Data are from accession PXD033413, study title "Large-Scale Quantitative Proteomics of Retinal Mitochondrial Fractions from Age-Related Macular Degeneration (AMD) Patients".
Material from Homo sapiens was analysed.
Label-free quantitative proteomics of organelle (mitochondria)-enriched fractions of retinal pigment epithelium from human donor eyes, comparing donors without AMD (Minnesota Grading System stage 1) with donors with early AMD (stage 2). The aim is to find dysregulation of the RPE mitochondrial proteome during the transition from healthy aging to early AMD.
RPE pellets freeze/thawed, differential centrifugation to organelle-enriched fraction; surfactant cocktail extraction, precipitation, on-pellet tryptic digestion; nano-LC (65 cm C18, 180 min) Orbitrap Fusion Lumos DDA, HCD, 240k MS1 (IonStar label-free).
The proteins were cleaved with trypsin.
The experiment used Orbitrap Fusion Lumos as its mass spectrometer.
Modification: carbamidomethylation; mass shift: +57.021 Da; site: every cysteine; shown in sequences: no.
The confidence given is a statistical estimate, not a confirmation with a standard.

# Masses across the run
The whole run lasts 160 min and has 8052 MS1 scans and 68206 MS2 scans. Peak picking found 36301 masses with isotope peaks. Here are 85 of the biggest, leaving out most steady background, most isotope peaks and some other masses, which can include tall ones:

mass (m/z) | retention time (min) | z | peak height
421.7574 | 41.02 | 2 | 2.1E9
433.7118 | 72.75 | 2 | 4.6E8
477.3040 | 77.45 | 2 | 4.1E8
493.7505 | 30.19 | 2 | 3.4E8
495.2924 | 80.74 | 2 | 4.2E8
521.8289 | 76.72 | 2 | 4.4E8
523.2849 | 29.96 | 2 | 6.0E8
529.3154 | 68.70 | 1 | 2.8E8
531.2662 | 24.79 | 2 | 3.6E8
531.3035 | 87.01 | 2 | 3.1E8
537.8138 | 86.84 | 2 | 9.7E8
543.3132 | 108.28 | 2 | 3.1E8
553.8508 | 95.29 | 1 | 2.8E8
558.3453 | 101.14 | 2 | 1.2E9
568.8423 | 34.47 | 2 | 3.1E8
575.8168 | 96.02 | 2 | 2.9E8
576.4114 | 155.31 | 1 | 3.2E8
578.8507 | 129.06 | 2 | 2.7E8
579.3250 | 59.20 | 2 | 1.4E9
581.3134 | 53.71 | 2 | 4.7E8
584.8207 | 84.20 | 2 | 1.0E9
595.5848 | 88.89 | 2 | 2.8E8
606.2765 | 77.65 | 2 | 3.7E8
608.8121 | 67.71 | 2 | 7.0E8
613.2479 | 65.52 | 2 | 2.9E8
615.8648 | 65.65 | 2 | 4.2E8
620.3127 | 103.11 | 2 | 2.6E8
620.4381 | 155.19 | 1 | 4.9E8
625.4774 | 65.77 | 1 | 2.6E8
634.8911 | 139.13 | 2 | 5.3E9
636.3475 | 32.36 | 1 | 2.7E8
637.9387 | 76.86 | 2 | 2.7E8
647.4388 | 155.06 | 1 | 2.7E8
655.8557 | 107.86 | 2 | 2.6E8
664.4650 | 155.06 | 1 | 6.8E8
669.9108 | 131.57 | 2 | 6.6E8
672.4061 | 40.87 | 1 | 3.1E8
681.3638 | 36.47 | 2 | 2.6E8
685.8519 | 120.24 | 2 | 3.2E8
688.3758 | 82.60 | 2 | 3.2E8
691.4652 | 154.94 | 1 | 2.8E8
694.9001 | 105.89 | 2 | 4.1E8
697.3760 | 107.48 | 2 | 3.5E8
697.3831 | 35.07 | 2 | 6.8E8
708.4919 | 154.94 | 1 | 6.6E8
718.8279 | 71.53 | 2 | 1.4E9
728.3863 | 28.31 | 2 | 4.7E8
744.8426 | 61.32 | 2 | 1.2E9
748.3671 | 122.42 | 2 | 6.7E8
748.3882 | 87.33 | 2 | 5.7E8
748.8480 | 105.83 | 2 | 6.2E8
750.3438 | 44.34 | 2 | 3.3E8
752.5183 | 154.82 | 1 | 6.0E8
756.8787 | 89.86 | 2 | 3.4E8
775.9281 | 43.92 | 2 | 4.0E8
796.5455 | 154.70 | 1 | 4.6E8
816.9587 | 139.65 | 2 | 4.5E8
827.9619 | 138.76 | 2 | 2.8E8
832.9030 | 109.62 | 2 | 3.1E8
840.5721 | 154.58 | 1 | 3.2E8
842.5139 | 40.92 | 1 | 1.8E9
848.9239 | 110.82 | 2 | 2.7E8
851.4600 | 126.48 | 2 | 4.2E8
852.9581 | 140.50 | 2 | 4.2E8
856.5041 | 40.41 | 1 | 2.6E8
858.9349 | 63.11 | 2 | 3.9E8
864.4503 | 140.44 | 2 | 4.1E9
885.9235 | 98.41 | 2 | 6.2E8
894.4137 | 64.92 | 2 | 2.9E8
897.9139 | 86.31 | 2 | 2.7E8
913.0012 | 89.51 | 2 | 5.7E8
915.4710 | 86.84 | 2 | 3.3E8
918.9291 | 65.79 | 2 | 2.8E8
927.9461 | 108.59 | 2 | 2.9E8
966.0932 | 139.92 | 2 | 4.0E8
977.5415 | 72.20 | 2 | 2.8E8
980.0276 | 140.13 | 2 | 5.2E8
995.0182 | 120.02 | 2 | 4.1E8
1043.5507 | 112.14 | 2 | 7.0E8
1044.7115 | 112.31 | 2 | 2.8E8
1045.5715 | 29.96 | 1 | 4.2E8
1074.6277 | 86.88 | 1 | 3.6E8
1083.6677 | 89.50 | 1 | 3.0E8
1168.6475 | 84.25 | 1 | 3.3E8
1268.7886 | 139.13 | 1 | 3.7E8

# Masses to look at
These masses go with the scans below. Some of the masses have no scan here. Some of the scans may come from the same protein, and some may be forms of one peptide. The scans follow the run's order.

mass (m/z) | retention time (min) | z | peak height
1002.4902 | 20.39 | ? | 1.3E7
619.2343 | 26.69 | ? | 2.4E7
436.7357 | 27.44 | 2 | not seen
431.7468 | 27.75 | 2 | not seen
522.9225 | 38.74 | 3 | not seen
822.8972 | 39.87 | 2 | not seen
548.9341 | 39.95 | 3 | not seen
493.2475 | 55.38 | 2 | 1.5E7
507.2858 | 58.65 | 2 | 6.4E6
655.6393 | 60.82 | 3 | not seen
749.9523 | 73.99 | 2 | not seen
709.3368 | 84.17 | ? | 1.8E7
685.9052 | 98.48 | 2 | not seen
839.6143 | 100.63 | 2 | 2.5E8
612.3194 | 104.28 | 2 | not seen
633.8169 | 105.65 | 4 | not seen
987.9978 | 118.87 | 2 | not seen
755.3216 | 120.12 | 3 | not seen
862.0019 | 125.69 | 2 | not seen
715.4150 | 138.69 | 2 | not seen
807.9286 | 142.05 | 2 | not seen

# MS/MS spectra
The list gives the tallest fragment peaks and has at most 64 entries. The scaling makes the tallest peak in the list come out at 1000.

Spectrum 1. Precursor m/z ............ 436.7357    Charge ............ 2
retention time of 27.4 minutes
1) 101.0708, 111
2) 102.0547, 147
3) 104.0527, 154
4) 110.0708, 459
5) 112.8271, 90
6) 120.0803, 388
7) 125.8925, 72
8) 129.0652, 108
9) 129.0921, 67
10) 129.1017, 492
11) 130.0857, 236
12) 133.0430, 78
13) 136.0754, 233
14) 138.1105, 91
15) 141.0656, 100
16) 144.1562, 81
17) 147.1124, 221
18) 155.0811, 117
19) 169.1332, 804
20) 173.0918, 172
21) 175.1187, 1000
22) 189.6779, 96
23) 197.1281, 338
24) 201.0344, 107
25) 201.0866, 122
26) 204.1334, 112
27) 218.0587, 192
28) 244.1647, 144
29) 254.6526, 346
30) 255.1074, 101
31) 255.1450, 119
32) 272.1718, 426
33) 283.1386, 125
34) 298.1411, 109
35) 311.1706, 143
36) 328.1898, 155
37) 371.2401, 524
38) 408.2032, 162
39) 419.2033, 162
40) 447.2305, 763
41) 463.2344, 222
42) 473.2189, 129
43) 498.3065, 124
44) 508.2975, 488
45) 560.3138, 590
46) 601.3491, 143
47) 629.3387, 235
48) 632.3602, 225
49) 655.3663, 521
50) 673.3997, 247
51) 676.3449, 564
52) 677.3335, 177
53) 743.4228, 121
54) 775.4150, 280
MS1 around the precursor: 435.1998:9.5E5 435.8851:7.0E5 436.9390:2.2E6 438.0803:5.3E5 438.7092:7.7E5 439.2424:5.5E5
Peaks accounted for: y1 (147.11), y2 (204.13), y4 (463.23), y6 (676.34), y7 (775.42), b2 (197.13), b3 (311.17), y1-H2O (129.10), y1-NH3 (130.09), a2 (169.13), internal VNVC (473.22), immonium C(cam) (133.04)
Shortlist: {"PVNVCVGK": "99%"}
From: Alpha-1,2-mannosyltransferase ALG9 (ALG9, Q9H6U8)

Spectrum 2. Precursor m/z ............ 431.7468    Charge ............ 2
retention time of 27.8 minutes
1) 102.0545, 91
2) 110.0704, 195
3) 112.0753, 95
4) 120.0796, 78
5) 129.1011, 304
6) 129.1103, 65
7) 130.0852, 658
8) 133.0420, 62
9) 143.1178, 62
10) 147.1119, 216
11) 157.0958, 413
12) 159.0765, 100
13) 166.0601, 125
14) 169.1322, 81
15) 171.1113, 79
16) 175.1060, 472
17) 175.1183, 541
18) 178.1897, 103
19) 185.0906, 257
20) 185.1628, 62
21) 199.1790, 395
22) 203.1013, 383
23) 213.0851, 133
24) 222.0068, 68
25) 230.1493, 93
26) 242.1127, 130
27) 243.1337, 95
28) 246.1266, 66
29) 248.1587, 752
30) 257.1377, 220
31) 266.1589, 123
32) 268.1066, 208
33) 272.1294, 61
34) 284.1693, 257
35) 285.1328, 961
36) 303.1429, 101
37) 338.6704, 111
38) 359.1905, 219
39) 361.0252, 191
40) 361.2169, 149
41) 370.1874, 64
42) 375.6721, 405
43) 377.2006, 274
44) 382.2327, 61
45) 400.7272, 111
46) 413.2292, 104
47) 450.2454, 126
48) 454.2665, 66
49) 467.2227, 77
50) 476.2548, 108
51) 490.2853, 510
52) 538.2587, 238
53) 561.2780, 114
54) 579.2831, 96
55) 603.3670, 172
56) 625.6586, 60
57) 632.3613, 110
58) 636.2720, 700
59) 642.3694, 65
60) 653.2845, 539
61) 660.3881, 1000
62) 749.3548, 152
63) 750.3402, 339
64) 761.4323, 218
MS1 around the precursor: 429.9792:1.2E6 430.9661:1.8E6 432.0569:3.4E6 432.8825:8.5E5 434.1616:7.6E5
Peaks accounted for: y1 (147.11), y2 (248.16), y3 (377.20), y4 (490.29), y5 (603.37), y6 (660.39), y7 (761.43), b2 (203.10), y1-H2O (129.10), y1-NH3 (130.09), y2-H2O (230.15), y3-H2O (359.19), b2-H2O (185.09), b3-H2O (242.11), a2 (175.11), immonium E (102.05)
Shortlist: {"TTGIIETK": "99%"}
From: Guanine nucleotide-binding protein G(t) subunit alpha-2 (GNAT2, P19087)

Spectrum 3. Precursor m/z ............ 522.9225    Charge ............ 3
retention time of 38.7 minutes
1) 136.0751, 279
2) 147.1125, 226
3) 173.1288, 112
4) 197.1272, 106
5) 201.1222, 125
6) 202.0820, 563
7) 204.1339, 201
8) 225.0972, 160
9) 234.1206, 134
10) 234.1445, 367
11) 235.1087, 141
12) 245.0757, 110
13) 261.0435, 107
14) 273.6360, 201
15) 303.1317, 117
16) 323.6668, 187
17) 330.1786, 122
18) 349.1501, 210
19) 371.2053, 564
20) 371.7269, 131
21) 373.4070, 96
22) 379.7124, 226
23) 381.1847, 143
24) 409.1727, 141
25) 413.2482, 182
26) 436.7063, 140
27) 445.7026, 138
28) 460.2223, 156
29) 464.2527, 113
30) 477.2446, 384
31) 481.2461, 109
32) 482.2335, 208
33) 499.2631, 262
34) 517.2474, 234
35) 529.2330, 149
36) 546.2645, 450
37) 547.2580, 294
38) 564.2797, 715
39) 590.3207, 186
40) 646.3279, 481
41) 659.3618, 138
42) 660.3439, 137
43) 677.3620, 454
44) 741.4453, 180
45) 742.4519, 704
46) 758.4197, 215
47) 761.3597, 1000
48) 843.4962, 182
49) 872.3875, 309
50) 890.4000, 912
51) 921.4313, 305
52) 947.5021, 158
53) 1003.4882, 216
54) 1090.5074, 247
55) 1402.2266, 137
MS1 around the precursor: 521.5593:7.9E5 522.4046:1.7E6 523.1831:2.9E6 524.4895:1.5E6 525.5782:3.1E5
Peaks accounted for: y1 (147.11), y2 (234.14), y3 (371.21), y4 (499.26), y5 (646.33), y5²⁺ (323.67), y6 (761.36), y6²⁺ (381.18), y7 (890.40), y7²⁺ (445.70), y8 (1003.49), y9 (1090.51), b3 (330.18), b4 (477.24), b5 (564.28), b6 (677.36), b8 (921.43), y4-H2O (481.25), y4-NH3 (482.23), y7-H2O (872.39), y7-H2O²⁺ (436.71), b4-NH3 (460.22), b5-H2O (546.26), b5-NH3 (547.26), b5-H2O²⁺ (273.64), b6-H2O (659.36), b6-NH3 (660.34), precursor-NH3³⁺ (517.25), internal SL-CO (173.13), internal SL (201.12), internal SN (202.08), internal HS (225.10), internal FS (235.11), internal ED (245.08), internal SNF (349.15)
Shortlist: {"KSNFSLEDFQHSK": "99%"}
From: 3-keto-steroid reductase/17-beta-hydroxysteroid dehydrogenase 7 (HSD17B7, P56937)

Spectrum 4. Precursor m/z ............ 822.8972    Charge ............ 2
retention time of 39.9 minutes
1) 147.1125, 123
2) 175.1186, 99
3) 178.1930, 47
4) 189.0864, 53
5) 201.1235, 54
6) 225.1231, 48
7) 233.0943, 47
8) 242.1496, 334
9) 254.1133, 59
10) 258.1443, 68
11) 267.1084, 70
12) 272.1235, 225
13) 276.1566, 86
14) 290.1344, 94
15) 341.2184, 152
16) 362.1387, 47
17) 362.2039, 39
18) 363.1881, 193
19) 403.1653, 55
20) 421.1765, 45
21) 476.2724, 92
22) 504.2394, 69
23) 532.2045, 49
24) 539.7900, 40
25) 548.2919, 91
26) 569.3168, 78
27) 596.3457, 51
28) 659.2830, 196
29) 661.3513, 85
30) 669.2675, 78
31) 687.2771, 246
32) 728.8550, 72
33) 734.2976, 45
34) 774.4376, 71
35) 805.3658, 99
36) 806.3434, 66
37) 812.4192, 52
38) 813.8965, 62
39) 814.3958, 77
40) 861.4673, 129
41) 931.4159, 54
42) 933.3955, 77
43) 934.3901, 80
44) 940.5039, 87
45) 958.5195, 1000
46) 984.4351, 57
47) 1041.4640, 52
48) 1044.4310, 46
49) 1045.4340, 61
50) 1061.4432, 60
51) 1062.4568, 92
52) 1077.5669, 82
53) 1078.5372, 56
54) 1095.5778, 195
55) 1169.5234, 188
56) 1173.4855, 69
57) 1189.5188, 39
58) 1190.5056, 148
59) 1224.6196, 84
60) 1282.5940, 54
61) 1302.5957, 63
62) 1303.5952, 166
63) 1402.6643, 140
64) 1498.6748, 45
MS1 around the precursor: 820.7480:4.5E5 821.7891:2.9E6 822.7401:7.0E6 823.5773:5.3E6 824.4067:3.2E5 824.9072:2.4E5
Peaks accounted for: y1 (147.11), y2 (276.16), y3 (363.19), y4 (476.27), y6 (661.35), y7 (774.44), y8 (861.47), y9 (958.52), y10 (1095.58), y10²⁺ (548.29), y11 (1224.62), y13²⁺ (728.86), b2 (189.09), b3 (290.13), b4 (421.18), b6 (687.28), b9 (984.44), b10 (1041.46), b11 (1169.52), b14 (1498.67), y2-H2O (258.14), y9-H2O (940.50), y10-H2O (1077.57), b3-H2O (272.12), b4-H2O (403.17), b5-H2O (532.20), b6-H2O (669.27), a6 (659.28), precursor-H2O²⁺ (813.90), internal SL (201.12), internal TM (233.09), internal EH (267.11), internal TME (362.14), precursor-H2O²⁺ isotope (814.40)
Shortlist: {"STTMEHPSLGQLSEK": "99%"}
From: Integrin beta-8 (ITGB8, P26012)
Probably mixed in: IQVLQQQADDAEER (2+, m/z 821.90): y1 (175.12), b2 (242.15), b3 (341.22), y4 (504.24), y6 (734.30), y8 (933.40), y9 (1061.44), y11 (1302.60)

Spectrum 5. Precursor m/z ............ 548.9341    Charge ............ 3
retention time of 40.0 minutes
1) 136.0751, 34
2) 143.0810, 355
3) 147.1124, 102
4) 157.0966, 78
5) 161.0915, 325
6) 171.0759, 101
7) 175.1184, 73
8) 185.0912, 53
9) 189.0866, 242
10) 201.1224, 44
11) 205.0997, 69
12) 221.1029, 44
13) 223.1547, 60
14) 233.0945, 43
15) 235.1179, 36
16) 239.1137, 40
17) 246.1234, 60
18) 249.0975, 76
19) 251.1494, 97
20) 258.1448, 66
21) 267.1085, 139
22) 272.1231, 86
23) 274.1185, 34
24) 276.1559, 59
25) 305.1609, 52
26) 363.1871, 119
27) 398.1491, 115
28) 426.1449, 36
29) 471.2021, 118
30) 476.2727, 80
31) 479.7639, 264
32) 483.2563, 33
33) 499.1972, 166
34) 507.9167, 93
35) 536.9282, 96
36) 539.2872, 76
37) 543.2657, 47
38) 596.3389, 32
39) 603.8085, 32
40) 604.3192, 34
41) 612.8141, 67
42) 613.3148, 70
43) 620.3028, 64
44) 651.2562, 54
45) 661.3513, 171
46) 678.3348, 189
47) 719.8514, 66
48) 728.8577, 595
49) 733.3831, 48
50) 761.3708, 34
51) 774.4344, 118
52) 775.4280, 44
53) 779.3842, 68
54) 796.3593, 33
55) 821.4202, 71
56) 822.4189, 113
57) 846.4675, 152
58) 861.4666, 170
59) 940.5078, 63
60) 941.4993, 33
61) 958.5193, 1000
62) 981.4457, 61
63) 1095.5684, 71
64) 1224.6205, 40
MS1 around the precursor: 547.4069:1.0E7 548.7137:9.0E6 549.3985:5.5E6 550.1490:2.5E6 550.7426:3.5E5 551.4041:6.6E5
Same neutral mass as scan 4, at another charge and at about the same time. The peaks in common include that scan's y4, y6, y7, y8, y9, y10, y11 and y13²⁺.
Peaks accounted for: y1 (147.11), y2 (276.16), y3 (363.19), y4 (476.27), y6 (661.35), y7 (774.43), y8 (861.47), y9 (958.52), y9²⁺ (479.76), y10 (1095.57), y11 (1224.62), y11²⁺ (612.81), y12²⁺ (678.33), y13²⁺ (728.86), y14²⁺ (779.38), b2 (189.09), y2-H2O (258.14), y9-H2O (940.51), y9-NH3 (941.50), y10-H2O²⁺ (539.29), y11-H2O²⁺ (603.81), y13-H2O²⁺ (719.85), b2-H2O (171.08), b3-H2O (272.12), a2 (161.09), internal PS-CO (157.10), internal PS (185.09), internal SL (201.12), internal TM-CO (205.10), internal TM (233.09), internal HP (235.12), internal EH-CO (239.11), internal EH-H2O (249.10), internal EH (267.11), internal MEH (398.15), internal PSLGQ (483.26), internal TMEH (499.20), internal PSLGQL (596.34), y11²⁺ isotope (613.31)
Shortlist: {"STTMEHPSLGQLSEK": "99%"}
From: Integrin beta-8 (ITGB8, P26012)

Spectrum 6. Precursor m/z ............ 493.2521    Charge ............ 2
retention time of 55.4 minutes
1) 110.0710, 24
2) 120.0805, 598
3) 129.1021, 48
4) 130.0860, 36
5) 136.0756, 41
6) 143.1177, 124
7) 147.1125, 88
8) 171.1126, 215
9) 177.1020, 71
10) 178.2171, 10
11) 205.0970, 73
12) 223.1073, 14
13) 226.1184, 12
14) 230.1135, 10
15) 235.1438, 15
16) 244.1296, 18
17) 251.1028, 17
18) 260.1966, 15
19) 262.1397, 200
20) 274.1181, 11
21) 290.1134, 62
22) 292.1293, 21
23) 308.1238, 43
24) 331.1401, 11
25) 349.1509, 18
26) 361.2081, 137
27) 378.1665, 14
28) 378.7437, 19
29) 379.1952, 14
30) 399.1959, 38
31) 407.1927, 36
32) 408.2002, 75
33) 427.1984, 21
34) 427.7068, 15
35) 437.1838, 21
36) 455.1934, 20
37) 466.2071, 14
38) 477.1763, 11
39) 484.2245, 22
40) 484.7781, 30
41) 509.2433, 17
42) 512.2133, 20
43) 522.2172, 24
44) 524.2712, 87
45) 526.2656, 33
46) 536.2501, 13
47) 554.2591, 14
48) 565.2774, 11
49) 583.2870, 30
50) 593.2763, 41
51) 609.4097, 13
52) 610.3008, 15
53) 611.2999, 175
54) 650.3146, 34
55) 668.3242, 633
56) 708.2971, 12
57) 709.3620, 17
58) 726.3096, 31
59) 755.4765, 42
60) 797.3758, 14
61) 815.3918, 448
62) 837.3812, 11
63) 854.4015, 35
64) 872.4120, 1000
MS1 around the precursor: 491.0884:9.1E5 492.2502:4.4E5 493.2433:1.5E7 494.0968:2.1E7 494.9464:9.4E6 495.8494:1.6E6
Peaks accounted for: y1 (147.11), y2 (262.14), y3 (361.21), y4 (524.27), y5 (611.30), y6 (668.32), y7 (815.39), y7²⁺ (408.20), y8 (872.41), b2 (171.11), y1-H2O (129.10), y1-NH3 (130.09), y2-H2O (244.13), y6-H2O (650.31), y7-H2O (797.38), y7-H2O²⁺ (399.20), y8-H2O (854.40), y8-H2O²⁺ (427.71), a2 (143.12), internal GF-CO (177.10), internal GF (205.10), internal SY-CO (223.11), internal SY (251.10), internal FGS-H2O (274.12), internal GSY-H2O (290.11), internal FGS (292.13), internal GSY (308.12), internal GFGS (349.15), internal YVD (378.17), internal GSYV (407.19), internal FGSY (455.19), immonium F (120.08), immonium Y (136.08)
Shortlist: {"LGFGSYVDK": "99%"}
From: Integrin beta-8 (ITGB8, P26012)

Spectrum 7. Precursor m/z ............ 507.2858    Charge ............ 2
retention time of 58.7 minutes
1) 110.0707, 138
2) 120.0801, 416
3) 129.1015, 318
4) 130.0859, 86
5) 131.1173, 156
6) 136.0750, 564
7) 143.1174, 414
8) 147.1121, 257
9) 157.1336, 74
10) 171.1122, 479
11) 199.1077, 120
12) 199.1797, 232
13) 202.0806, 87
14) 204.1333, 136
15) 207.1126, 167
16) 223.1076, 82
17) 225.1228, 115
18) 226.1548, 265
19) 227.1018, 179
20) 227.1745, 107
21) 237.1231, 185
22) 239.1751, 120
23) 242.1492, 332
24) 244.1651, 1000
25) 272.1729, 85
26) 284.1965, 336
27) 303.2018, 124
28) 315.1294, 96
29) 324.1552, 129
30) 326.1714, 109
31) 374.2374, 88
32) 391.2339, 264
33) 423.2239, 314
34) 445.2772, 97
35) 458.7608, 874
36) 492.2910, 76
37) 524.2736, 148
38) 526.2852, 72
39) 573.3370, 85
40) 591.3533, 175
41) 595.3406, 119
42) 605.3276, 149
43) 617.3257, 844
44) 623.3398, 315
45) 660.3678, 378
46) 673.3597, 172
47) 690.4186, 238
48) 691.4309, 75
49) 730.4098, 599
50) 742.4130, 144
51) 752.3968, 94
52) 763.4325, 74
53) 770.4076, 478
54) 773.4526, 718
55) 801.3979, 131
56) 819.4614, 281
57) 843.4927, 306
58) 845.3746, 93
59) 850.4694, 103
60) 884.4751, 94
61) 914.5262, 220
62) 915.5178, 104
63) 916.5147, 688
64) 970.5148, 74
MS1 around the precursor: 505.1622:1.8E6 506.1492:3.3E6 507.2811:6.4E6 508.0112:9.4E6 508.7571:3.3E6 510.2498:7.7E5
Peaks accounted for: y1 (147.11), y2 (244.17), y3 (391.23), y5 (591.35), y6 (690.42), y7 (819.46), y8 (916.51), y8²⁺ (458.76), b3 (324.16), b4 (423.22), b5 (524.27), b6 (623.34), b7 (770.41), y1-H2O (129.10), y1-NH3 (130.09), y2-H2O (226.15), y5-H2O (573.34), b6-H2O (605.33), b7-H2O (752.40), a6 (595.34), a7 (742.41), internal PEV (326.17), internal PEVTV (526.29), internal PEVTVF (673.36), immonium F (120.08)
Shortlist: {"PPEVTVFPK": "99%"}
From: HLA class II histocompatibility antigen, DP alpha 1 chain (HLA-DPA1, P20036)

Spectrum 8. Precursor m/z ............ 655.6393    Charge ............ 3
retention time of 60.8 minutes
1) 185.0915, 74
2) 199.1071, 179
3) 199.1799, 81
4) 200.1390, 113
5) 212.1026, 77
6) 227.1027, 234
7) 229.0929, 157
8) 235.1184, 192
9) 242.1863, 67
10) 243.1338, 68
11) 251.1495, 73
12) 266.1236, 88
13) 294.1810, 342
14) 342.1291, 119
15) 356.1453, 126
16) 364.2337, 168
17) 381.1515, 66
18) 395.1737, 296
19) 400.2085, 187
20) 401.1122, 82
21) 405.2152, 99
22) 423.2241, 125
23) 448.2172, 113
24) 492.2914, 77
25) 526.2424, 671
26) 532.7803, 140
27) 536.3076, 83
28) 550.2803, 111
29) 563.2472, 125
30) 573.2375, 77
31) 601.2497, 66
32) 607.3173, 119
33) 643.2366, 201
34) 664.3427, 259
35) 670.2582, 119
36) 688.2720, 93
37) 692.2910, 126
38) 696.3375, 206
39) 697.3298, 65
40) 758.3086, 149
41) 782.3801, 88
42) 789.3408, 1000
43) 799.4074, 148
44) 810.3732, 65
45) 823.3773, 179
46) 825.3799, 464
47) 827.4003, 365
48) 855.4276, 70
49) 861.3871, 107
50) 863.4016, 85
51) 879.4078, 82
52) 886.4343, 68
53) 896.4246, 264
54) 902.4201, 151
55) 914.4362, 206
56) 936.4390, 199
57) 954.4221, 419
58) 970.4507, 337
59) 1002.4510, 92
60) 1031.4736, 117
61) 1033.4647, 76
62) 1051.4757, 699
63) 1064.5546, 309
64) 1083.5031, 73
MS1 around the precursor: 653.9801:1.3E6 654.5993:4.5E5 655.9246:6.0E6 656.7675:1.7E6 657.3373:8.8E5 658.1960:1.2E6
Peaks accounted for: y2 (294.18), y3 (423.22), y4 (536.31), y5 (696.34), y6 (825.38), y7 (954.42), y8 (1051.48), y8²⁺ (526.24), b3 (364.23), b4 (492.29), b5 (607.32), b6 (664.34), b7 (827.40), b8 (914.44), y3-H2O (405.22), y8-H2O (1033.46), b7-NH3 (810.37), b8-H2O (896.42), a2 (199.18), a7 (799.41), internal SP (185.09), internal PE-CO (199.11), internal PE (227.10), internal LE (243.13), internal IH (251.15), internal HQ (266.12), internal PEE (356.15), internal HQD (381.15)
Shortlist: {"IIHQDGYSPEECLEFK": "99%"}
From: Guanine nucleotide-binding protein G(t) subunit alpha-2 (GNAT2, P19087)
Probably mixed in: IKPHLMSQELPEDWDK (3+, m/z 656.00): b2 (242.19), y3 (448.22), y4 (563.25), y5 (692.29), y6 (789.34), y7 (902.42), y8 (1031.47), b9 (1064.55)

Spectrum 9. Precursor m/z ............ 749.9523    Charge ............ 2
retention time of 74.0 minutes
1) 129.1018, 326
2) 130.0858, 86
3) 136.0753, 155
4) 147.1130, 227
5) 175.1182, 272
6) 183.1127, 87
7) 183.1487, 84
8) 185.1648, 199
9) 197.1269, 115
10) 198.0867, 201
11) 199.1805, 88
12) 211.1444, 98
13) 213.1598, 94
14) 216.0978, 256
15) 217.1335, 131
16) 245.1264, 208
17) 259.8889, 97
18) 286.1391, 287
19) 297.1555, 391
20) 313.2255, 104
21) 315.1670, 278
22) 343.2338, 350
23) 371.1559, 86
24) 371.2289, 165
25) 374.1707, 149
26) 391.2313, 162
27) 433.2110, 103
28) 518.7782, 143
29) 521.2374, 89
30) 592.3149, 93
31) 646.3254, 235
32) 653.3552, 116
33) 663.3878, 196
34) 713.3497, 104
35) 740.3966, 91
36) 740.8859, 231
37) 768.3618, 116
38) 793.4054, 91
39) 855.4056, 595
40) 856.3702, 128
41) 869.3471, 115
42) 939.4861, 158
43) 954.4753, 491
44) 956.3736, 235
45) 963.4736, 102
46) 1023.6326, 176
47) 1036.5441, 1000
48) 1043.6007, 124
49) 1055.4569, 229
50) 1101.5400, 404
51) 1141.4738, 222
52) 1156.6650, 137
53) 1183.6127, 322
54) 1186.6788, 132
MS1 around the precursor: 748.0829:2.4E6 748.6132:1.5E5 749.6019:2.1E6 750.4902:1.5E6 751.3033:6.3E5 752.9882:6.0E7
Peaks accounted for: y1 (147.11), y3 (343.23), y10 (1023.63), y11 (1186.68), b3 (313.23), b10 (1043.60), b11 (1156.67), y1-H2O (129.10), y1-NH3 (130.09), b2-NH3 (183.11), immonium Y (136.08)
Shortlist: {"KAIYGPNVISIPVK": "90%"}
From: Polyamine-transporting ATPase 13A2 (ATP13A2, Q9NQ11)
Probably mixed in: QSVFPFESGKPFK (2+, m/z 749.39): b2 (216.10), b3 (315.17), y3 (391.23), y6 (663.39), y9 (1036.54), y10 (1183.61)

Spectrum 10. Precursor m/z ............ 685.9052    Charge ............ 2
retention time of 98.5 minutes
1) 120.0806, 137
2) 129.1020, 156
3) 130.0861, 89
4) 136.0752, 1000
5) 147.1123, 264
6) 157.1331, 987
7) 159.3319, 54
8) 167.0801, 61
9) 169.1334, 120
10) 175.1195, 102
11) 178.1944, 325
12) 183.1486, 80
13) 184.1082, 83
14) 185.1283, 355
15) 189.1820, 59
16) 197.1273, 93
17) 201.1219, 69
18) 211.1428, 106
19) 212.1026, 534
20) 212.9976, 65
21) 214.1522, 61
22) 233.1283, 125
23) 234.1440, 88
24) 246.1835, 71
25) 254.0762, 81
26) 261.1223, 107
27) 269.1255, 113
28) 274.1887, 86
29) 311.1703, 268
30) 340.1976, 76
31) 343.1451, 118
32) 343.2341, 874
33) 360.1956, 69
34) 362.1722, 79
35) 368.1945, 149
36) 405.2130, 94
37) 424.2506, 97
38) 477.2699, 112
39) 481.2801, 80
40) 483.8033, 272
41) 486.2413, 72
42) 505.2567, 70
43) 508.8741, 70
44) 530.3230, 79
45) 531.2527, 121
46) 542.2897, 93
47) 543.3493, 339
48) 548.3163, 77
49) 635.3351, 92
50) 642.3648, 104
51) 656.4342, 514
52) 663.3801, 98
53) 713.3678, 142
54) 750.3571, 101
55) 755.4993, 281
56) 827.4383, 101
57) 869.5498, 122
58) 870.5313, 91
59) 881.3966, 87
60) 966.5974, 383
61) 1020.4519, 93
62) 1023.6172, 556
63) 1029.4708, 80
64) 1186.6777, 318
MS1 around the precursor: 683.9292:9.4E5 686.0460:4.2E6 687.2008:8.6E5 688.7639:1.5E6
Against scan 9, the neutral mass is about 128.09 Da lighter. The peaks in common include that scan's y1, y3, y10 and y11. Moved by the same mass: that scan's b3 to 185.13 (b2 here).
Peaks accounted for: y1 (147.11), y2 (246.18), y3 (343.23), y5 (543.35), y6 (656.43), y7 (755.50), y8 (869.55), y9 (966.60), y9²⁺ (483.80), y10 (1023.62), y11 (1186.68), b2 (185.13), b4 (405.21), y1-H2O (129.10), y1-NH3 (130.09), a2 (157.13), internal PV-CO (169.13), internal IP-CO (183.15), internal PN-CO (184.11), internal PV (197.13), internal IS (201.12), internal IP (211.14), internal PN (212.10), internal GPN (269.13), internal PNV (311.17), internal GPNV (368.19), immonium Y (136.08)
Shortlist: {"AIYGPNVISIPVK": "99%"}
From: Polyamine-transporting ATPase 13A2 (ATP13A2, Q9NQ11)

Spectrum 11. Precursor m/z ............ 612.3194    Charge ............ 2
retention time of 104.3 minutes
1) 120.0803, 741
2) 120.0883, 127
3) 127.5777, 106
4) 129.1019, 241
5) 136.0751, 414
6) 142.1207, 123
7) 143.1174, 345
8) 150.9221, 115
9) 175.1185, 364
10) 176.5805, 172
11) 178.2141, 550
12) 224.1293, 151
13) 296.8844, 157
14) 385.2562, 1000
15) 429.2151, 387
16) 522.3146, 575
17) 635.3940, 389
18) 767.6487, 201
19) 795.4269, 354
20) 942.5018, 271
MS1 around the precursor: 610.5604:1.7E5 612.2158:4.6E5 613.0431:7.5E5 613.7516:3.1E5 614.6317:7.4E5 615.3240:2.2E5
Peaks accounted for: y1 (175.12), y3 (385.26), y4 (522.31), y5 (635.39), y6 (795.43), y7 (942.50), b4 (429.22), immonium F (120.08)
Shortlist: {"(-17.03)-QGIFCIHPLR": "99%"}
From: Polyamine-transporting ATPase 13A2 (ATP13A2, Q9NQ11)

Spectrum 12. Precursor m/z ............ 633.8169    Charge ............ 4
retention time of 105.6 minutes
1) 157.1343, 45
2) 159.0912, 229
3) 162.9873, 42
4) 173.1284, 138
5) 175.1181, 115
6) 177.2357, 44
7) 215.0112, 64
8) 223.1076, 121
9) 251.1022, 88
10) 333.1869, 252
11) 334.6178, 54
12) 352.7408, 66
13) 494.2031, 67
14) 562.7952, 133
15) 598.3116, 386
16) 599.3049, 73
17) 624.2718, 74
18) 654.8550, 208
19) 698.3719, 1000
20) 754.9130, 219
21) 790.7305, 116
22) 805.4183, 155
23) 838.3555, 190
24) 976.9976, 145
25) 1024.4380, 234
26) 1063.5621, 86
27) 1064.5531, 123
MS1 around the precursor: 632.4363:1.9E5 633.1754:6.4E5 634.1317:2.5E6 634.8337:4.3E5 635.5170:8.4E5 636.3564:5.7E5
Peaks accounted for: y1 (175.12), y3 (333.19), y7 (805.42), y9²⁺ (562.80), y10²⁺ (598.31), y11²⁺ (654.86), y12²⁺ (698.37), y13²⁺ (754.91), y16²⁺ (977.00), b2 (251.10), b7 (838.36), b8 (1024.44), a2 (223.11), immonium W (159.09)
Shortlist: {"YSSNKEEWISLAYRPFLDASR": "99%"}
From: Alpha-1,2-mannosyltransferase ALG9 (ALG9, Q9H6U8)

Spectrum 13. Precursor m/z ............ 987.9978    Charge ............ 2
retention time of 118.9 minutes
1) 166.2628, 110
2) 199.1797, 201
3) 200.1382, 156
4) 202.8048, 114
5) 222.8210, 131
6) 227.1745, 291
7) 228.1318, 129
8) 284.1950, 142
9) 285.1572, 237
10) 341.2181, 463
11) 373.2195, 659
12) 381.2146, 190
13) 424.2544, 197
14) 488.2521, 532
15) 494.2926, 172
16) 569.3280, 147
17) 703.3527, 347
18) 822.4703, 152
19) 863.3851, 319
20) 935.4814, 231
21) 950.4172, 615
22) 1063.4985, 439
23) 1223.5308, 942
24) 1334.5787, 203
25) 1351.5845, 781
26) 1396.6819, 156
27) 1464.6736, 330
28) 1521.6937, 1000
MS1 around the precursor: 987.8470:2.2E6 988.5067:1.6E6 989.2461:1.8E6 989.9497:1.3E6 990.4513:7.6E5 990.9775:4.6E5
Peaks accounted for: y3 (373.22), y6 (703.35), y7 (863.39), y8 (950.42), y9 (1063.50), y10 (1223.53), y11 (1351.58), y12 (1464.67), y13 (1521.69), b2 (227.17), b3 (341.22), b5-NH3 (494.29), a2 (199.18), internal LN-CO (200.14), internal LN (228.13), internal LGL (284.20), internal NLG (285.16)
Shortlist: {"LLNLGLQCLSCGCLPTR": "99%"}
From: Retinol dehydrogenase 8 (RDH8, Q9NYR8)

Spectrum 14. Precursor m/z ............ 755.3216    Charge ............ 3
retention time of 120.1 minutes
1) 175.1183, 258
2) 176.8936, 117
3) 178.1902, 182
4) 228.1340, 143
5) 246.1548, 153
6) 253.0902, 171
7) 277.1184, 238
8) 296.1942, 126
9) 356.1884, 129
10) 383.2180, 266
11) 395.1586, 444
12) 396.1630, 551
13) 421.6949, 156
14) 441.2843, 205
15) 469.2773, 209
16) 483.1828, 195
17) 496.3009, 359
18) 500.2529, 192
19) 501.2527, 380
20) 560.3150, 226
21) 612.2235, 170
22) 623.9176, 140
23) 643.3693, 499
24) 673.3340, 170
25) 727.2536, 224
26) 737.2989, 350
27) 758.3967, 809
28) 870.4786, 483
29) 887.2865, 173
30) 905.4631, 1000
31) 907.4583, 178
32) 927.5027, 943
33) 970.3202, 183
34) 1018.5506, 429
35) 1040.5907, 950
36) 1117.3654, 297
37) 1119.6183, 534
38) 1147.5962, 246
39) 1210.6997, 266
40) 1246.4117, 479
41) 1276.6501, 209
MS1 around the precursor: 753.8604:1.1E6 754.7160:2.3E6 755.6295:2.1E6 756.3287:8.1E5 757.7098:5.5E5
Peaks accounted for: -
Shortlist: no reliable match

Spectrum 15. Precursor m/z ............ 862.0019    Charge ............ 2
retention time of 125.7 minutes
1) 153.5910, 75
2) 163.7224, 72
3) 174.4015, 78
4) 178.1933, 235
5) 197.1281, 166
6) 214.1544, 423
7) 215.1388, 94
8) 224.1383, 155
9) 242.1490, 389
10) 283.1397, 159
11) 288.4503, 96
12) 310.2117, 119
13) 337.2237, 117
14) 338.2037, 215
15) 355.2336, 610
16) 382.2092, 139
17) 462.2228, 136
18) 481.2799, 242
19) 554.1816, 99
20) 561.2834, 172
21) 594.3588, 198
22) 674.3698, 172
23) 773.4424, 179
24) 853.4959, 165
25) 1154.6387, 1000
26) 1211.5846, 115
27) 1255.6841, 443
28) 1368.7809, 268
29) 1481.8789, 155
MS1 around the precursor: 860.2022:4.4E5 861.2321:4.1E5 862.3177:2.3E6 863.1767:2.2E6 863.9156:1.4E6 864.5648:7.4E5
Peaks accounted for: y4 (462.22), y5 (561.28), y6 (674.37), y7 (773.44), y11 (1154.64), y12 (1255.68), y13 (1368.78), y14 (1481.88), b2 (242.15), b3 (355.23), b2-H2O (224.14), b3-H2O (337.22), b3-NH3 (338.20), a2 (214.15), precursor-NH3²⁺ (853.50), internal LT-H2O (197.13), internal LT (215.14), internal PNA (283.14), internal PNAV (382.21), internal PNAVVI (594.36)
Shortlist: {"QLLLTPNAVVIVEDAK": "99%"}
From: Unconventional myosin-Ic (MYO1C, O00159)

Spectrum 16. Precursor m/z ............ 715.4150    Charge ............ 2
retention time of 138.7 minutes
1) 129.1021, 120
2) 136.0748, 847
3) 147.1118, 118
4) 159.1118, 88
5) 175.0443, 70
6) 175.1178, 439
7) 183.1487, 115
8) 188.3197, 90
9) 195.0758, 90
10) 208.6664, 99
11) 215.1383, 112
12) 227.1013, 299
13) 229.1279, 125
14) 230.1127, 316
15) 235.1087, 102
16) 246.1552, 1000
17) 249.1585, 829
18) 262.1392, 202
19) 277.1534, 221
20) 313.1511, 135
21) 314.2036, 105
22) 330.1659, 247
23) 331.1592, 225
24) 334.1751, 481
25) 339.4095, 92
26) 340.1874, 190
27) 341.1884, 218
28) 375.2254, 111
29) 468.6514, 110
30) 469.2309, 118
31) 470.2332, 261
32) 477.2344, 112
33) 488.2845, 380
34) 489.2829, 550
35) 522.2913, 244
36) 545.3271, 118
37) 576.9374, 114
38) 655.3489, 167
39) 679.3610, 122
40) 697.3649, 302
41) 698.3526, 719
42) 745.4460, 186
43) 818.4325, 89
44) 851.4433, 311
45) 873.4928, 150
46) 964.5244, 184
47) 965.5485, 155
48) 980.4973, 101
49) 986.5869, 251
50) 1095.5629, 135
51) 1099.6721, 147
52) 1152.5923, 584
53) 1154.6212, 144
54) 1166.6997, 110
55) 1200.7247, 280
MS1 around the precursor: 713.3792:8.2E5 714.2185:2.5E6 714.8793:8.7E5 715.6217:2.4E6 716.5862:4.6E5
Peaks accounted for: y1 (147.11), y5 (545.33), y7 (745.45), y8 (873.49), y9 (986.59), y10 (1099.67), y11 (1200.72), b2 (230.11), b3 (331.16), y1-H2O (129.10), b3-H2O (313.15)
Shortlist: {"TQTLLQSLGELVK": "90%"}
From: Piezo-type mechanosensitive ion channel component 1 (PIEZO1, Q92508)

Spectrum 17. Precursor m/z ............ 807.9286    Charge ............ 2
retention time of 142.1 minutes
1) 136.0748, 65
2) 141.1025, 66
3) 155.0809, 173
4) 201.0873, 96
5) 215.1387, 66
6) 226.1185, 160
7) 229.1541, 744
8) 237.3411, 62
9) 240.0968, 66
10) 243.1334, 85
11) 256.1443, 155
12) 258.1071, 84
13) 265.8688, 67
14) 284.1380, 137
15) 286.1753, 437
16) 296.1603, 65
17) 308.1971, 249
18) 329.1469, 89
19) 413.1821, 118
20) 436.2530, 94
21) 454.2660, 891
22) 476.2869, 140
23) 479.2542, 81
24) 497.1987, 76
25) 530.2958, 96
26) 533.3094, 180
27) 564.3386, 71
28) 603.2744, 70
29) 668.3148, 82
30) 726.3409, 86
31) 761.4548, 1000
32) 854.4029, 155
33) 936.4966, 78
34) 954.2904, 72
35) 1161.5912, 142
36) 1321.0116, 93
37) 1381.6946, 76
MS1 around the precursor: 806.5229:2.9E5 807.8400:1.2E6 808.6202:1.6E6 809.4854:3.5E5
Peaks accounted for: y2 (229.15), y3 (286.18), y5 (454.27), y8 (761.45), b2 (243.13), b7 (854.40), b10 (1161.59), b3-H2O (296.16), a2 (215.14), internal GP (155.08), internal AE (201.09), internal QP (226.12), internal EQ-H2O (240.10), internal PW-CO (256.14), internal EQ (258.11), internal PW (284.14), internal PPL (308.20), internal AEQ (329.15), internal PLPAG (436.25), internal PPLPA (476.29), internal PPLPAG (533.31)
Shortlist: {"ELAEQPWPPLPAGPL": "90%"}
From: Polyamine-transporting ATPase 13A2 (ATP13A2, Q9NQ11)

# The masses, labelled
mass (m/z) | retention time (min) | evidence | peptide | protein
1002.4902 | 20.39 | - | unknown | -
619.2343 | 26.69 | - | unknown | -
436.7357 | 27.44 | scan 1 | PVNVCVGK | ALG9
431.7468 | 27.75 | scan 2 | TTGIIETK | GNAT2
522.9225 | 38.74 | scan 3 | KSNFSLEDFQHSK | HSD17B7
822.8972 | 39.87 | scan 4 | STTMEHPSLGQLSEK | ITGB8
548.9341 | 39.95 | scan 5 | STTMEHPSLGQLSEK | ITGB8
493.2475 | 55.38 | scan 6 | LGFGSYVDK | ITGB8
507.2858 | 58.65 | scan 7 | PPEVTVFPK | HLA-DPA1
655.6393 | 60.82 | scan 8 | IIHQDGYSPEECLEFK | GNAT2
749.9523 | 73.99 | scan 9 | KAIYGPNVISIPVK | ATP13A2
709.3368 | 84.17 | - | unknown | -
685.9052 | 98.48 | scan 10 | AIYGPNVISIPVK | ATP13A2
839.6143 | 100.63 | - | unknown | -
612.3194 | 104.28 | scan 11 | (-17.03)-QGIFCIHPLR | ATP13A2
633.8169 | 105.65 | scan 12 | YSSNKEEWISLAYRPFLDASR | ALG9
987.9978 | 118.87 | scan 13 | LLNLGLQCLSCGCLPTR | RDH8
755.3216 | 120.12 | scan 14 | unknown | -
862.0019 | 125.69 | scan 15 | QLLLTPNAVVIVEDAK | MYO1C
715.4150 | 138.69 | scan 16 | TQTLLQSLGELVK | PIEZO1
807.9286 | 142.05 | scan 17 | ELAEQPWPPLPAGPL | ATP13A2

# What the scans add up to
- Scans 1 and 12: 2 peptides of Alpha-1,2-mannosyltransferase ALG9 (ALG9, Q9H6U8). These scans cover residues 463-470 and 551-571 of its 611 residues.
- Scans 2 and 8: 2 peptides of Guanine nucleotide-binding protein G(t) subunit alpha-2 (GNAT2, P19087). These scans cover residues 55-70 and 181-188 of its 354 residues.
- Scans 4, 5 and 6: 2 peptides of Integrin beta-8 (ITGB8, P26012). These scans cover residues 186-194 and 317-331 of its 769 residues.
- Scans 9, 10, 11 and 17: 4 peptides of Polyamine-transporting ATPase 13A2 (ATP13A2, Q9NQ11). These scans cover residues 213-226, 491-500 and 1165-1179 of its 1180 residues.